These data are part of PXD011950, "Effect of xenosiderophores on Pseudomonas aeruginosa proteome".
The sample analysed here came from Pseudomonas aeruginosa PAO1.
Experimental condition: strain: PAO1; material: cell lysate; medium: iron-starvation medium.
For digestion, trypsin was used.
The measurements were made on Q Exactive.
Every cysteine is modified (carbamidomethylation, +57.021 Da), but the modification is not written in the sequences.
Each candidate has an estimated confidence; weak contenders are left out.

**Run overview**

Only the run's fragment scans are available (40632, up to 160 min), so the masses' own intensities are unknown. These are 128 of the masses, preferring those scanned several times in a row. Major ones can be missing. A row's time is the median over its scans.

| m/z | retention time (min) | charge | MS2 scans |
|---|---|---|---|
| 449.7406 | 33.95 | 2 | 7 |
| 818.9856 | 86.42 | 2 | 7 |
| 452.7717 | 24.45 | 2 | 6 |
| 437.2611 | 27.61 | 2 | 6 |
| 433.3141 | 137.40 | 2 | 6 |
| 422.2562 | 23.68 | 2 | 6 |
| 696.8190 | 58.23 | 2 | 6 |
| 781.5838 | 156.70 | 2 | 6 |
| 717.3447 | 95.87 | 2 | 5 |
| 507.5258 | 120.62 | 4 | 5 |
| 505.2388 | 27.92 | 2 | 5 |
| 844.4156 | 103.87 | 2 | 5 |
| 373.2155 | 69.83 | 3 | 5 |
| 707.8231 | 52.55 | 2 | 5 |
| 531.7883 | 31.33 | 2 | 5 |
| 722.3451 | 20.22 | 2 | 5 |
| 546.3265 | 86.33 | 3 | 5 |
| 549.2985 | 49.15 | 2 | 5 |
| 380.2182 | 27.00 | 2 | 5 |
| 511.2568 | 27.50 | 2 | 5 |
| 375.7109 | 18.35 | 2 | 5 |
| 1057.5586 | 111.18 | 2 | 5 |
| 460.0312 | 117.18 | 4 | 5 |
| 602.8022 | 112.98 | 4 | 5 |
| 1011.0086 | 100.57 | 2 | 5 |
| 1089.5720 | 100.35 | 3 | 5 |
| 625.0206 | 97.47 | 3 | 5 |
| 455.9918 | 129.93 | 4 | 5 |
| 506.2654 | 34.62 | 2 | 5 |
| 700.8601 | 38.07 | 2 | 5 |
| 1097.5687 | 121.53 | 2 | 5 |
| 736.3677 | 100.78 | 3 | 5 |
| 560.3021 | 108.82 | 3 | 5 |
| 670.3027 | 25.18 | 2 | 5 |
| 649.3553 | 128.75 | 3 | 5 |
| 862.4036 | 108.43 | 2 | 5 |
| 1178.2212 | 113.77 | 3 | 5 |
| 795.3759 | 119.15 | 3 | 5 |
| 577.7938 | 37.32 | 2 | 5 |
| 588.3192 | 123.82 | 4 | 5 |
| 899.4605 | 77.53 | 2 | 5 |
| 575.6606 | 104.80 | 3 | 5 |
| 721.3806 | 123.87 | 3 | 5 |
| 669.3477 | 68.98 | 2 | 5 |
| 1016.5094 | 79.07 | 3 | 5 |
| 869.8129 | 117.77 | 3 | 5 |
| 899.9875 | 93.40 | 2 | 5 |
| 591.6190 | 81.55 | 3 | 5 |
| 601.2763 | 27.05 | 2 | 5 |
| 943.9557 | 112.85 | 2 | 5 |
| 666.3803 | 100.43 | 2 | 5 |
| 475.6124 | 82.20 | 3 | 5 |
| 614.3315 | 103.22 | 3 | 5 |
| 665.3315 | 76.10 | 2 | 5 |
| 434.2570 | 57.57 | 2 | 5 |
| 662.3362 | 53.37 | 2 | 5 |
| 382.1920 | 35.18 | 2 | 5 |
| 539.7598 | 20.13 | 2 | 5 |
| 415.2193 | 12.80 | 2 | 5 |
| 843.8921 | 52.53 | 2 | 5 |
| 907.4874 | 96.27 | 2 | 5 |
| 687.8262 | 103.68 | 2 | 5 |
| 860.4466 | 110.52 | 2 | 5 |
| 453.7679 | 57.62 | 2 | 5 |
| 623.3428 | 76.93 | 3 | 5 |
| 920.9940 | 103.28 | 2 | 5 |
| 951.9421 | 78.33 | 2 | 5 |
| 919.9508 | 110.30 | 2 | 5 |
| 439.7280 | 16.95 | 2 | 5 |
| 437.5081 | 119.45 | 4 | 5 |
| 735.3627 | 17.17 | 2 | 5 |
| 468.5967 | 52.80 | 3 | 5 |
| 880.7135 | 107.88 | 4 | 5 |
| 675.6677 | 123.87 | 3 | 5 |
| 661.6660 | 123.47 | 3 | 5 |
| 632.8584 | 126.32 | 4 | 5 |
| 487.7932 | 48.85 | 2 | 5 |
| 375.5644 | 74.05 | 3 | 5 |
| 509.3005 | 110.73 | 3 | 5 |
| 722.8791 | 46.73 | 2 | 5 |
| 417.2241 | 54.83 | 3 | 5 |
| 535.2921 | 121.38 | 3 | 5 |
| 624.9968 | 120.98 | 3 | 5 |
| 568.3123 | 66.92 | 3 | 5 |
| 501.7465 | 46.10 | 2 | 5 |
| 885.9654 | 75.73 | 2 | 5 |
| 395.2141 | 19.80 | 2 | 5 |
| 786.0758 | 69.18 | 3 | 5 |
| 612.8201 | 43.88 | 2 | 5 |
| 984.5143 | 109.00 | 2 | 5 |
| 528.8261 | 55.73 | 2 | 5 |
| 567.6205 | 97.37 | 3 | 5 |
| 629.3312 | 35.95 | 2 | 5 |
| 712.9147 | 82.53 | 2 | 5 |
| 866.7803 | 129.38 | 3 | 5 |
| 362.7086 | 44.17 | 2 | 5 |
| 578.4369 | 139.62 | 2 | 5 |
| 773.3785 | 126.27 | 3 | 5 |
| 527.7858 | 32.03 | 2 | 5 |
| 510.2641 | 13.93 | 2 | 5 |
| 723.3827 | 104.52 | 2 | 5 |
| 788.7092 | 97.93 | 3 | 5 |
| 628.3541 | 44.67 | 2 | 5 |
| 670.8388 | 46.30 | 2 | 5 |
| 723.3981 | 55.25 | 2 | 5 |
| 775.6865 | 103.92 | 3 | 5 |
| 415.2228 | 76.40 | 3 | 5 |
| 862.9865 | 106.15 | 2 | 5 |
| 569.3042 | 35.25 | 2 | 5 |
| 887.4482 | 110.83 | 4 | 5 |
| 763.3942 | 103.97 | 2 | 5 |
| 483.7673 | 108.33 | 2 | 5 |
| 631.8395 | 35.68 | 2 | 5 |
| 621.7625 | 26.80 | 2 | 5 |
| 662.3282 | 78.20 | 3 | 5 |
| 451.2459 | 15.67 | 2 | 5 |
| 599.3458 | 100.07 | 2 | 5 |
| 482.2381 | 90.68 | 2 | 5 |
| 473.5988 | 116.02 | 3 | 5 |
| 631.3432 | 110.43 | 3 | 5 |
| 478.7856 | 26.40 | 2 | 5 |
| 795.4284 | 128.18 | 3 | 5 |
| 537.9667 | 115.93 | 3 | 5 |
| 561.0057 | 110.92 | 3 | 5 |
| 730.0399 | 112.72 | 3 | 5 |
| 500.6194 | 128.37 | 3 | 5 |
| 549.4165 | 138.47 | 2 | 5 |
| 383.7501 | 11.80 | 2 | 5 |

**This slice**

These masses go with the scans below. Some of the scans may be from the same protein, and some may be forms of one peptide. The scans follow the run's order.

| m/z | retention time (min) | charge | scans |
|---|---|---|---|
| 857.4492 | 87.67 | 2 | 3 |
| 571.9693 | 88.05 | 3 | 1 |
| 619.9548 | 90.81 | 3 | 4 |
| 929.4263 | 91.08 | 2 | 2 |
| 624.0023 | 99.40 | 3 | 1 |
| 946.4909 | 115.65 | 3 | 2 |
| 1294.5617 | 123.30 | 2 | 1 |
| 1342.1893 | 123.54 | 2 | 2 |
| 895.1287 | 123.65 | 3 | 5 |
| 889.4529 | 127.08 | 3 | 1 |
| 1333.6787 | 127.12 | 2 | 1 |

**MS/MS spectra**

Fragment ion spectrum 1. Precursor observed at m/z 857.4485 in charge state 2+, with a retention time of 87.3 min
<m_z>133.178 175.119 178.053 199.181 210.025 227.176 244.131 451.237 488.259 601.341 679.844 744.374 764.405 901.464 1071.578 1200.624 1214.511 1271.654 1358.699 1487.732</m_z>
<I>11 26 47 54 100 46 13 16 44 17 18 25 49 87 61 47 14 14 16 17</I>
Ranking: {"LLESAEGIHYIAQGGR": "very high, 99%"}
From: Probable pyridoxal-dependent aminotransferase (PA5313, Q9HTP1)
Fragment assignments:
| m/z | ion |
|---|---|
| 175.119 | y1 |
| 488.259 | y5 |
| 601.341 | y6 |
| 764.405 | y7 |
| 901.464 | y8 |
| 451.237 | y8(2+) |
| 1071.578 | y10 |
| 1200.624 | y11 |
| 1271.654 | y12 |
| 1358.699 | y13 |
| 679.844 | y13(2+) |
| 1487.732 | y14 |
| 744.374 | y14(2+) |
| 227.176 | b2 |
| 199.181 | a2 |

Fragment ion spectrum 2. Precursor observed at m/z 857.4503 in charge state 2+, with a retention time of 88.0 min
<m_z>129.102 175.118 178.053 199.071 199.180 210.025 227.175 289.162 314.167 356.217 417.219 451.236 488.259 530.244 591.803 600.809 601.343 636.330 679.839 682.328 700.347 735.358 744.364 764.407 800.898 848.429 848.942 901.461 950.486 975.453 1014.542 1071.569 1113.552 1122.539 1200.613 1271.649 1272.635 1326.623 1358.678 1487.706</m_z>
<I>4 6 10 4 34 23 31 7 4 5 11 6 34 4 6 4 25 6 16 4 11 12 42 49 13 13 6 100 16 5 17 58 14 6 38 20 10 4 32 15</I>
Same precursor as scan 1. Shared peaks include scan 1's y8(2+), y10, y11, y12, y13, y13(2+), y14 and y14(2+).
Ranking: {"LLESAEGIHYIAQGGR": "very high, 99%"}
From: Probable pyridoxal-dependent aminotransferase (PA5313, Q9HTP1)
Fragment assignments:
| m/z | ion |
|---|---|
| 175.118 | y1 |
| 289.162 | y3 |
| 417.219 | y4 |
| 488.259 | y5 |
| 601.343 | y6 |
| 764.407 | y7 |
| 901.461 | y8 |
| 451.236 | y8(2+) |
| 1014.542 | y9 |
| 1071.569 | y10 |
| 1200.613 | y11 |
| 600.809 | y11(2+) |
| 1271.649 | y12 |
| 636.330 | y12(2+) |
| 1358.678 | y13 |
| 679.839 | y13(2+) |
| 1487.706 | y14 |
| 744.364 | y14(2+) |
| 800.898 | y15(2+) |
| 227.175 | b2 |
| 356.217 | b3 |
| 700.347 | b7 |
| 950.486 | b9 |
| 1113.552 | b10 |
| 591.803 | y11-H2O(2+) |
| 735.358 | y14-H2O(2+) |
| 682.328 | b7-H2O |
| 199.180 | a2 |
| 848.429 | prec-H2O(2+) |
| 848.942 | prec-NH3(2+) |

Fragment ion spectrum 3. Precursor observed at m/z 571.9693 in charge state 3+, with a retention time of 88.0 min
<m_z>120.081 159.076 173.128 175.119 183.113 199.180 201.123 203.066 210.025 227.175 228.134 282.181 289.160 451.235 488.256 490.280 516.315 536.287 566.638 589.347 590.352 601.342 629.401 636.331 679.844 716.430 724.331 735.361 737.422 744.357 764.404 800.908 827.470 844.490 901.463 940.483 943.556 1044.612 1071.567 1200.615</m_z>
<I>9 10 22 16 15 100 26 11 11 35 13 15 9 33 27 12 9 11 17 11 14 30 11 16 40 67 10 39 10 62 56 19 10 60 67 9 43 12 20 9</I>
Same neutral mass as scan 2, in a different charge state and at about the same time. Recurring here: that scan's y7, y8, y8(2+), y10, y11, y12(2+), y13(2+) and y15(2+).
Ranking: {"LLESAEGIHYIAQGGR": "very high, 99%"}
From: Probable pyridoxal-dependent aminotransferase (PA5313, Q9HTP1)
Fragment assignments:
| m/z | ion |
|---|---|
| 175.119 | y1 |
| 289.160 | y3 |
| 488.256 | y5 |
| 601.342 | y6 |
| 764.404 | y7 |
| 901.463 | y8 |
| 451.235 | y8(2+) |
| 1071.567 | y10 |
| 536.287 | y10(2+) |
| 1200.615 | y11 |
| 636.331 | y12(2+) |
| 679.844 | y13(2+) |
| 800.908 | y15(2+) |
| 227.175 | b2 |
| 735.361 | y14-H2O(2+) |
| 199.180 | a2 |
| 159.076 | int SA |
Likely co-fragmented peptide: VTVQSLEIVR, 2+, precursor 572.34. Ions: b2 201.123, y4 516.315, y5 629.401, y6 716.430, y7 844.490, y8 943.556

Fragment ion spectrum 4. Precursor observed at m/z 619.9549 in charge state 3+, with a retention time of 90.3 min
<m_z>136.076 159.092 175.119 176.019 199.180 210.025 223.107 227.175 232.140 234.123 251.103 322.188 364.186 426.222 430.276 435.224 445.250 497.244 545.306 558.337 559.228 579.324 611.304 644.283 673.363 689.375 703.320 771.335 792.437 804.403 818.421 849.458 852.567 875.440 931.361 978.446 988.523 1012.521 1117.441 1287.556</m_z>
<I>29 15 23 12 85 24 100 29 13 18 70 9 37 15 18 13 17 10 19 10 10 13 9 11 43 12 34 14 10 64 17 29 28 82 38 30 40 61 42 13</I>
Ranking: {"ILDGTAGLWCCNAGHGR": "very high, 99%"}
From: Probable pyridoxal-dependent aminotransferase (PA5313, Q9HTP1)
Fragment assignments:
| m/z | ion |
|---|---|
| 175.119 | y1 |
| 232.140 | y2 |
| 426.222 | y4 |
| 611.304 | y6 |
| 771.335 | y7 |
| 931.361 | y8 |
| 1117.441 | y9 |
| 559.228 | y9(2+) |
| 1287.556 | y11 |
| 644.283 | y11(2+) |
| 227.175 | b2 |
| 199.180 | a2 |
| 159.092 | imm W |

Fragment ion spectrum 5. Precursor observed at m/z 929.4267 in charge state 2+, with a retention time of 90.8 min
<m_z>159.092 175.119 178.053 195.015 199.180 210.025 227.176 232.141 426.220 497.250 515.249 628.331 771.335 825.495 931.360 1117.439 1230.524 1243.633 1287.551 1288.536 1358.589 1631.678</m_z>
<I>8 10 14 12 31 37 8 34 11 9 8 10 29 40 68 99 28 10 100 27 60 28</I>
Same neutral mass as scan 4, at another charge. Shared peaks include scan 4's b2, y1, y2, y4, y7, y8, y9 and y11.
Ranking: {"ILDGTAGLWCCNAGHGR": "very high, 99%"}
From: Probable pyridoxal-dependent aminotransferase (PA5313, Q9HTP1)
Fragment assignments:
| m/z | ion |
|---|---|
| 175.119 | y1 |
| 232.141 | y2 |
| 426.220 | y4 |
| 771.335 | y7 |
| 931.360 | y8 |
| 1117.439 | y9 |
| 1230.524 | y10 |
| 1287.551 | y11 |
| 1358.589 | y12 |
| 1631.678 | y15 |
| 227.176 | b2 |
| 628.331 | b7 |
| 199.180 | a2 |
| 159.092 | imm W |

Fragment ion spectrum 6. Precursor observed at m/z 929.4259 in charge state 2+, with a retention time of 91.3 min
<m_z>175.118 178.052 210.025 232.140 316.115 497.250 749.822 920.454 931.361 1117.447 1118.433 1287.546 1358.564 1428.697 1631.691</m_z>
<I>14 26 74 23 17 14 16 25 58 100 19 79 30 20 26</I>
The same precursor as scan 5 and at about the same time. Shared peaks include that scan's y1, y2, y8, y9, y11, y12 and y15.
Ranking: {"ILDGTAGLWCCNAGHGR": "very high, 99%"}
From: Probable pyridoxal-dependent aminotransferase (PA5313, Q9HTP1)
Fragment assignments:
| m/z | ion |
|---|---|
| 175.118 | y1 |
| 232.140 | y2 |
| 497.250 | y5 |
| 931.361 | y8 |
| 1117.447 | y9 |
| 1287.546 | y11 |
| 1358.564 | y12 |
| 1631.691 | y15 |
| 749.822 | y14-H2O(2+) |

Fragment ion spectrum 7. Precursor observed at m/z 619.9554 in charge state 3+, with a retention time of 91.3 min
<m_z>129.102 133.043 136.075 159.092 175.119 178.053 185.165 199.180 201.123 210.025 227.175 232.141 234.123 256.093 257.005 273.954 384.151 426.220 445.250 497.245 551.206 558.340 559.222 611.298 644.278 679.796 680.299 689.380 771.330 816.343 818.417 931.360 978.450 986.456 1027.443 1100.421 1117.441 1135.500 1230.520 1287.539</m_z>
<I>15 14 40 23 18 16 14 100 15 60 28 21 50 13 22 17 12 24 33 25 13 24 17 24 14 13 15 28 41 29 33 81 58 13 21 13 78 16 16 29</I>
Same precursor as scan 4. Recurring here: scan 4's y4, y6, y7, y8, y9, y9(2+), y11 and y11(2+).
Ranking: {"ILDGTAGLWCCNAGHGR": "very high, 99%"}
From: Probable pyridoxal-dependent aminotransferase (PA5313, Q9HTP1)
Fragment assignments:
| m/z | ion |
|---|---|
| 175.119 | y1 |
| 232.141 | y2 |
| 426.220 | y4 |
| 611.298 | y6 |
| 771.330 | y7 |
| 931.360 | y8 |
| 1117.441 | y9 |
| 559.222 | y9(2+) |
| 1230.520 | y10 |
| 1287.539 | y11 |
| 644.278 | y11(2+) |
| 679.796 | y12(2+) |
| 816.343 | y15(2+) |
| 227.175 | b2 |
| 1100.421 | y9-NH3 |
| 199.180 | a2 |
| 133.043 | imm C(cam) |
| 159.092 | imm W |
| 680.299 | y12(2+) M+1 |

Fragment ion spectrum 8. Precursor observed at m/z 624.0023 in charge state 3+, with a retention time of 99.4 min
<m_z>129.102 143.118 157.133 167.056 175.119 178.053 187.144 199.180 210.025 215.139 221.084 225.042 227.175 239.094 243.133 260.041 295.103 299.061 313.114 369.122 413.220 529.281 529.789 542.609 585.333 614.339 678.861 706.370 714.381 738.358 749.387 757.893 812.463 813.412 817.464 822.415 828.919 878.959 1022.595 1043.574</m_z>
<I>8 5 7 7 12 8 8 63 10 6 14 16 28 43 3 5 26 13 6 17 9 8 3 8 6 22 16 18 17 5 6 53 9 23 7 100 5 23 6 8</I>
Relative to scan 3, the neutral mass is about 156.10 Da heavier. Recurring here: that scan's b2 and y1. Moved by the same mass, divided by the ion's charge: scan 3's y8(2+) to 529.281 (y9(2+) here), y10(2+) to 614.339 (y11(2+) here), y12(2+) to 714.381 (y13(2+) here), y13(2+) to 757.893 (y14(2+) here), y15(2+) to 878.959 (y16(2+) here).
Ranking: {"LLESAEGIHYIAQGGRR": "very high, 99%"}
From: Probable pyridoxal-dependent aminotransferase (PA5313, Q9HTP1)
Fragment assignments:
| m/z | ion |
|---|---|
| 175.119 | y1 |
| 529.281 | y9(2+) |
| 614.339 | y11(2+) |
| 678.861 | y12(2+) |
| 714.381 | y13(2+) |
| 757.893 | y14(2+) |
| 822.415 | y15(2+) |
| 878.959 | y16(2+) |
| 227.175 | b2 |
| 749.387 | y14-NH3(2+) |
| 813.412 | y15-H2O(2+) |
| 199.180 | a2 |
| 215.139 | int LE-CO |
| 243.133 | int LE |

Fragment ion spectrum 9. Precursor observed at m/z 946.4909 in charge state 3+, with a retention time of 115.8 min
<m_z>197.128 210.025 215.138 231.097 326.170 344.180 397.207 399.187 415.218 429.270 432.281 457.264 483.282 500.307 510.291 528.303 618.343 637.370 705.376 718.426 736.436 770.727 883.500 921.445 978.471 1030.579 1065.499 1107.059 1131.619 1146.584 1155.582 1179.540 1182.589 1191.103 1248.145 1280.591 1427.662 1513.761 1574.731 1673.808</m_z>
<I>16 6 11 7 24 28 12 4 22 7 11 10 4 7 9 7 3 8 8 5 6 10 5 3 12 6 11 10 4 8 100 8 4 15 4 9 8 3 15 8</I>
Ranking: {"LTEIAPPSLNKVFFTNSGSESADTALK": "very high, 99%"}
From: Probable pyridoxal-dependent aminotransferase (PA5313, Q9HTP1)
Fragment assignments:
| m/z | ion |
|---|---|
| 432.281 | y4 |
| 618.343 | y6 |
| 705.376 | y7 |
| 921.445 | y9 |
| 978.471 | y10 |
| 1065.499 | y11 |
| 1179.540 | y12 |
| 1280.591 | y13 |
| 1427.662 | y14 |
| 1574.731 | y15 |
| 1673.808 | y16 |
| 1107.059 | y21(2+) |
| 1155.582 | y22(2+) |
| 1191.103 | y23(2+) |
| 215.138 | b2 |
| 344.180 | b3 |
| 457.264 | b4 |
| 528.303 | b5 |
| 1146.584 | y22-H2O(2+) |
| 1182.589 | y23-NH3(2+) |
| 197.128 | b2-H2O |
| 326.170 | b3-H2O |
| 510.291 | b5-H2O |
| 429.270 | a4 |
| 500.307 | a5 |
| 231.097 | int TE |
| 415.218 | int TEIA |
| 637.370 | int PPSLNK |

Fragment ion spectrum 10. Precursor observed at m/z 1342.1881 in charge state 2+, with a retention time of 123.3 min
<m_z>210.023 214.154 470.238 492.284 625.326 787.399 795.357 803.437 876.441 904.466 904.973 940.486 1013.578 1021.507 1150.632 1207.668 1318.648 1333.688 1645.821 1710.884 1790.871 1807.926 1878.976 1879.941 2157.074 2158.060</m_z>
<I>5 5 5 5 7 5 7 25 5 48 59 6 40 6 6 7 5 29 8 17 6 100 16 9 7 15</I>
Ranking: {"QIATLDYAPPFQMGHPLPFELAAR": "high, 90%"}
From: Probable pyridoxal-dependent aminotransferase (PA5313, Q9HTP1)
Fragment assignments:
| m/z | ion |
|---|---|
| 803.437 | y7 |
| 1013.578 | y9 |
| 1150.632 | y10 |
| 1207.668 | y11 |
| 1710.884 | y15 |
| 1807.926 | y16 |
| 904.466 | y16(2+) |
| 1878.976 | y17 |
| 1021.507 | y18(2+) |
| 2157.074 | y19 |
| 876.441 | b8 |
| 1790.871 | y16-NH3 |
| 625.326 | b6-NH3 |
| 787.399 | b7-H2O |
| 214.154 | a2 |
| 1333.688 | prec-NH3(2+) |
| 470.238 | int PPFQ |
| 904.973 | y16(2+) M+1 |
| 2158.060 | y19 M+1 |

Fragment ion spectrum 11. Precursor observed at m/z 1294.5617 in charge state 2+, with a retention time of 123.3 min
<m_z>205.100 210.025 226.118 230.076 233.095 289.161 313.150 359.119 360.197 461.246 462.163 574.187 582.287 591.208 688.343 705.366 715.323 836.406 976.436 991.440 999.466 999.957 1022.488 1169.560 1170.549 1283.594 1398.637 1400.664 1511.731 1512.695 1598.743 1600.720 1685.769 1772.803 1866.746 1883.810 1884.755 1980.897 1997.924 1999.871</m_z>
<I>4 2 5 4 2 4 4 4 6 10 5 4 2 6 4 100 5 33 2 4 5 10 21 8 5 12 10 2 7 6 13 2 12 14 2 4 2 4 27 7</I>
Ranking: {"TMNDEPQSSSLDNFWMPFTANR": "very high, 99%"}
From: Probable pyridoxal-dependent aminotransferase (PA5313, Q9HTP1)
Fragment assignments:
| m/z | ion |
|---|---|
| 289.161 | y2 |
| 360.197 | y3 |
| 461.246 | y4 |
| 705.366 | y6 |
| 836.406 | y7 |
| 1022.488 | y8 |
| 1169.560 | y9 |
| 1283.594 | y10 |
| 1398.637 | y11 |
| 1598.743 | y13 |
| 1685.769 | y14 |
| 1772.803 | y15 |
| 1997.924 | y17 |
| 999.466 | y17(2+) |
| 233.095 | b2 |
| 462.163 | b4 |
| 591.208 | b5 |
| 688.343 | y6-NH3 |
| 1980.897 | y17-NH3 |
| 574.187 | b5-NH3 |
| 1866.746 | b16-NH3 |
| 205.100 | a2 |
| 226.118 | int PQ |
| 230.076 | int ND |
| 313.150 | int PQS |
| 359.119 | int NDE |

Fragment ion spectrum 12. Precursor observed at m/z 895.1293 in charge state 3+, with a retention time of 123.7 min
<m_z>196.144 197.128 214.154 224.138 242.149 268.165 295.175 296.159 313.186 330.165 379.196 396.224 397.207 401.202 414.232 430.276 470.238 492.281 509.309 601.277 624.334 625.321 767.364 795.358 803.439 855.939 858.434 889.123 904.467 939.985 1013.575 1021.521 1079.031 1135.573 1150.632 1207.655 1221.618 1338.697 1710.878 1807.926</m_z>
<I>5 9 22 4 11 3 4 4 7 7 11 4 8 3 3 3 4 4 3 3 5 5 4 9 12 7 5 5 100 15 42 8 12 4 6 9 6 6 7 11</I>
The same neutral mass as scan 10, in a different charge state and at about the same time. The peaks in common include scan 10's y7, y9, y10, y11, y15, y16, y16(2+) and y18(2+).
Ranking: {"QIATLDYAPPFQMGHPLPFELAAR": "very high, 99%"}
From: Probable pyridoxal-dependent aminotransferase (PA5313, Q9HTP1)
Fragment assignments:
| m/z | ion |
|---|---|
| 430.276 | y4 |
| 803.439 | y7 |
| 1013.575 | y9 |
| 1150.632 | y10 |
| 1207.655 | y11 |
| 1338.697 | y12 |
| 1710.878 | y15 |
| 855.939 | y15(2+) |
| 1807.926 | y16 |
| 904.467 | y16(2+) |
| 939.985 | y17(2+) |
| 1021.521 | y18(2+) |
| 1079.031 | y19(2+) |
| 1135.573 | y20(2+) |
| 1221.618 | y22(2+) |
| 242.149 | b2 |
| 313.186 | b3 |
| 414.232 | b4 |
| 224.138 | b2-H2O |
| 295.175 | b3-H2O |
| 296.159 | b3-NH3 |
| 396.224 | b4-H2O |
| 397.207 | b4-NH3 |
| 509.309 | b5-H2O |
| 624.334 | b6-H2O |
| 625.321 | b6-NH3 |
| 858.434 | b8-H2O |
| 214.154 | a2 |
| 889.123 | prec-H2O(3+) |
| 330.165 | int TLD |
| 401.202 | int ATLD |
| 470.238 | int PPFQ |
| 601.277 | int PPFQM |

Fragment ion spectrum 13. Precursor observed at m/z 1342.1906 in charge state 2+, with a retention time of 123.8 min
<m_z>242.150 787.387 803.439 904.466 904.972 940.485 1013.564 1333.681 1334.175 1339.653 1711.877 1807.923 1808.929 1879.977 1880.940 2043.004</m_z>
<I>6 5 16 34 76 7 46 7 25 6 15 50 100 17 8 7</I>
The same neutral mass as scan 12, in a different charge state and at about the same time. The peaks in common include scan 12's b2, y7, y9, y16 and y16(2+).
Ranking: {"QIATLDYAPPFQMGHPLPFELAAR": "low, 60%", "none of these": "low, 40%"}
From: Probable pyridoxal-dependent aminotransferase (PA5313, Q9HTP1), if the peptide is right
Fragment assignments:
| m/z | ion |
|---|---|
| 803.439 | y7 |
| 1013.564 | y9 |
| 1807.923 | y16 |
| 904.466 | y16(2+) |
| 242.150 | b2 |
| 1880.940 | b17 |
| 787.387 | b7-H2O |
| 1333.681 | prec-NH3(2+) |
| 1808.929 | y16 M+1 |

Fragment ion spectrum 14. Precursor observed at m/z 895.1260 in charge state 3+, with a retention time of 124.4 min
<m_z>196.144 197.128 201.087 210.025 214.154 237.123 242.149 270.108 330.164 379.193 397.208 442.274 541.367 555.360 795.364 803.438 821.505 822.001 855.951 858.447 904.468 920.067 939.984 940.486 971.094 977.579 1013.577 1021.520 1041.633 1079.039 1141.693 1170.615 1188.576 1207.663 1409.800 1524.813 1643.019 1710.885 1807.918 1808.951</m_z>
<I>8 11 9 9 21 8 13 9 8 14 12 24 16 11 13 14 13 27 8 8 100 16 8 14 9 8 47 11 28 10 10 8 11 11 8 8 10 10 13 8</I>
Same neutral mass as scan 10, in a different charge state. The peaks in common include that scan's y7, y9, y11, y15, y16, y16(2+) and y18(2+).
Ranking: {"QIATLDYAPPFQMGHPLPFELAAR": "high, 90%"}
From: Probable pyridoxal-dependent aminotransferase (PA5313, Q9HTP1)
Fragment assignments:
| m/z | ion |
|---|---|
| 803.438 | y7 |
| 1013.577 | y9 |
| 1207.663 | y11 |
| 1710.885 | y15 |
| 855.951 | y15(2+) |
| 1807.918 | y16 |
| 904.468 | y16(2+) |
| 939.984 | y17(2+) |
| 1021.520 | y18(2+) |
| 1079.039 | y19(2+) |
| 242.149 | b2 |
| 397.208 | b4-NH3 |
| 858.447 | b8-H2O |
| 214.154 | a2 |
| 330.164 | int TLD |
| 940.486 | y17(2+) M+1 |

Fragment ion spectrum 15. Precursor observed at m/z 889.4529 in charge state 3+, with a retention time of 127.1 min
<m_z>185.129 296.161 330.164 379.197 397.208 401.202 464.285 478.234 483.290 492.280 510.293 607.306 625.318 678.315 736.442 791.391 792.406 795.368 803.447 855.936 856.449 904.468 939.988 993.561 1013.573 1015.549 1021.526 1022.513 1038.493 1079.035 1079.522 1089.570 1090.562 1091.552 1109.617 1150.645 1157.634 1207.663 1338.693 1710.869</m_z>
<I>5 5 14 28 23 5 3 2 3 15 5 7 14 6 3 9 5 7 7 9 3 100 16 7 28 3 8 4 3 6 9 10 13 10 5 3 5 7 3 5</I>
Compared with scan 14, this peptide measures about 17.02 Da lighter. Recurring here: scan 14's y9, y11, y15, y15(2+), y16(2+), y17(2+), y18(2+) and y19(2+).
Ranking: {"[Gln->pyro-Glu]-QIATLDYAPPFQMGHPLPFELAAR": "very high, 99%"}
From: Probable pyridoxal-dependent aminotransferase (PA5313, Q9HTP1)
Fragment assignments:
| m/z | ion |
|---|---|
| 803.447 | y7 |
| 1013.573 | y9 |
| 1150.645 | y10 |
| 1207.663 | y11 |
| 1338.693 | y12 |
| 1710.869 | y15 |
| 855.936 | y15(2+) |
| 904.468 | y16(2+) |
| 939.988 | y17(2+) |
| 1021.526 | y18(2+) |
| 1079.035 | y19(2+) |
| 296.161 | b3 |
| 397.208 | b4 |
| 510.293 | b5 |
| 625.318 | b6 |
| 379.197 | b4-H2O |
| 492.280 | b5-H2O |
| 607.306 | b6-H2O |
| 185.129 | int IA |
| 330.164 | int TLD |
| 401.202 | int ATLD |

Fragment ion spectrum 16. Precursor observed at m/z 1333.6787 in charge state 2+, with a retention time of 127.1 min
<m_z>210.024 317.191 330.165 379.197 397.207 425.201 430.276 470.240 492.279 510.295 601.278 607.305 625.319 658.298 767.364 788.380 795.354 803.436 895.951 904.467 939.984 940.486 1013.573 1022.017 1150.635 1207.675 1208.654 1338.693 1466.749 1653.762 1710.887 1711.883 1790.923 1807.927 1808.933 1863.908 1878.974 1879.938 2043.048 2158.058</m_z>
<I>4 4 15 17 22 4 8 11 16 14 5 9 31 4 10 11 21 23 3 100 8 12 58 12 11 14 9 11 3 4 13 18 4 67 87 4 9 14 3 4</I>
The same neutral mass as scan 15, in a different charge state and at about the same time. Shared peaks include scan 15's b6, y7, y9, y10, y12, y15, y16(2+) and y17(2+).
Ranking: {"[Gln->pyro-Glu]-QIATLDYAPPFQMGHPLPFELAAR": "very high, 99%"}
From: Probable pyridoxal-dependent aminotransferase (PA5313, Q9HTP1)
Fragment assignments:
| m/z | ion |
|---|---|
| 317.191 | y3 |
| 430.276 | y4 |
| 803.436 | y7 |
| 1013.573 | y9 |
| 1150.635 | y10 |
| 1338.693 | y12 |
| 1466.749 | y13 |
| 1710.887 | y15 |
| 1807.927 | y16 |
| 904.467 | y16(2+) |
| 1878.974 | y17 |
| 939.984 | y17(2+) |
| 397.207 | b4 |
| 510.295 | b5 |
| 625.319 | b6 |
| 788.380 | b7 |
| 1653.762 | b15 |
| 1863.908 | b17 |
| 895.951 | y16-NH3(2+) |
| 379.197 | b4-H2O |
| 492.279 | b5-H2O |
| 607.305 | b6-H2O |
| 330.165 | int TLD |
| 470.240 | int PPFQ |
| 601.278 | int PPFQM |
| 658.298 | int PPFQMG |
| 940.486 | y17(2+) M+1 |
| 1711.883 | y15 M+1 |
| 1808.933 | y16 M+1 |

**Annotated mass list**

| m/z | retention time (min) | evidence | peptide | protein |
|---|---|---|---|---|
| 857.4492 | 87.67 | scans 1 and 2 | LLESAEGIHYIAQGGR | Probable pyridoxal-dependent aminotransferase (Q9HTP1) |
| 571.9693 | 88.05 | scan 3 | LLESAEGIHYIAQGGR | Probable pyridoxal-dependent aminotransferase (Q9HTP1) |
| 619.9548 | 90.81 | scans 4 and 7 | ILDGTAGLWCCNAGHGR | Probable pyridoxal-dependent aminotransferase (Q9HTP1) |
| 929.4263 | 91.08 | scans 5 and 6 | ILDGTAGLWCCNAGHGR | Probable pyridoxal-dependent aminotransferase (Q9HTP1) |
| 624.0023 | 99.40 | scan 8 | LLESAEGIHYIAQGGRR | Probable pyridoxal-dependent aminotransferase (Q9HTP1) |
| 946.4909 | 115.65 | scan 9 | LTEIAPPSLNKVFFTNSGSESADTALK | Probable pyridoxal-dependent aminotransferase (Q9HTP1) |
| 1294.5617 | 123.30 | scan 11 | TMNDEPQSSSLDNFWMPFTANR | Probable pyridoxal-dependent aminotransferase (Q9HTP1) |
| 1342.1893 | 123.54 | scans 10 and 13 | QIATLDYAPPFQMGHPLPFELAAR | Probable pyridoxal-dependent aminotransferase (Q9HTP1) |
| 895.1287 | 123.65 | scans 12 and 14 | QIATLDYAPPFQMGHPLPFELAAR | Probable pyridoxal-dependent aminotransferase (Q9HTP1) |
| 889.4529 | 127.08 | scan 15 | [Gln->pyro-Glu]-QIATLDYAPPFQMGHPLPFELAAR | Probable pyridoxal-dependent aminotransferase (Q9HTP1) |
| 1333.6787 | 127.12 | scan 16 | [Gln->pyro-Glu]-QIATLDYAPPFQMGHPLPFELAAR | Probable pyridoxal-dependent aminotransferase (Q9HTP1) |

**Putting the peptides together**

- Scans 1, 2, 3, 4, 5, 6, 7, 8, 9, 10, 11, 12, 14, 15 and 16: 6 peptides of Probable pyridoxal-dependent aminotransferase (PA5313, Q9HTP1). These scans cover residues 2-23, 31-64 and 74-124 of its 444 residues. Scan 13 may belong here too.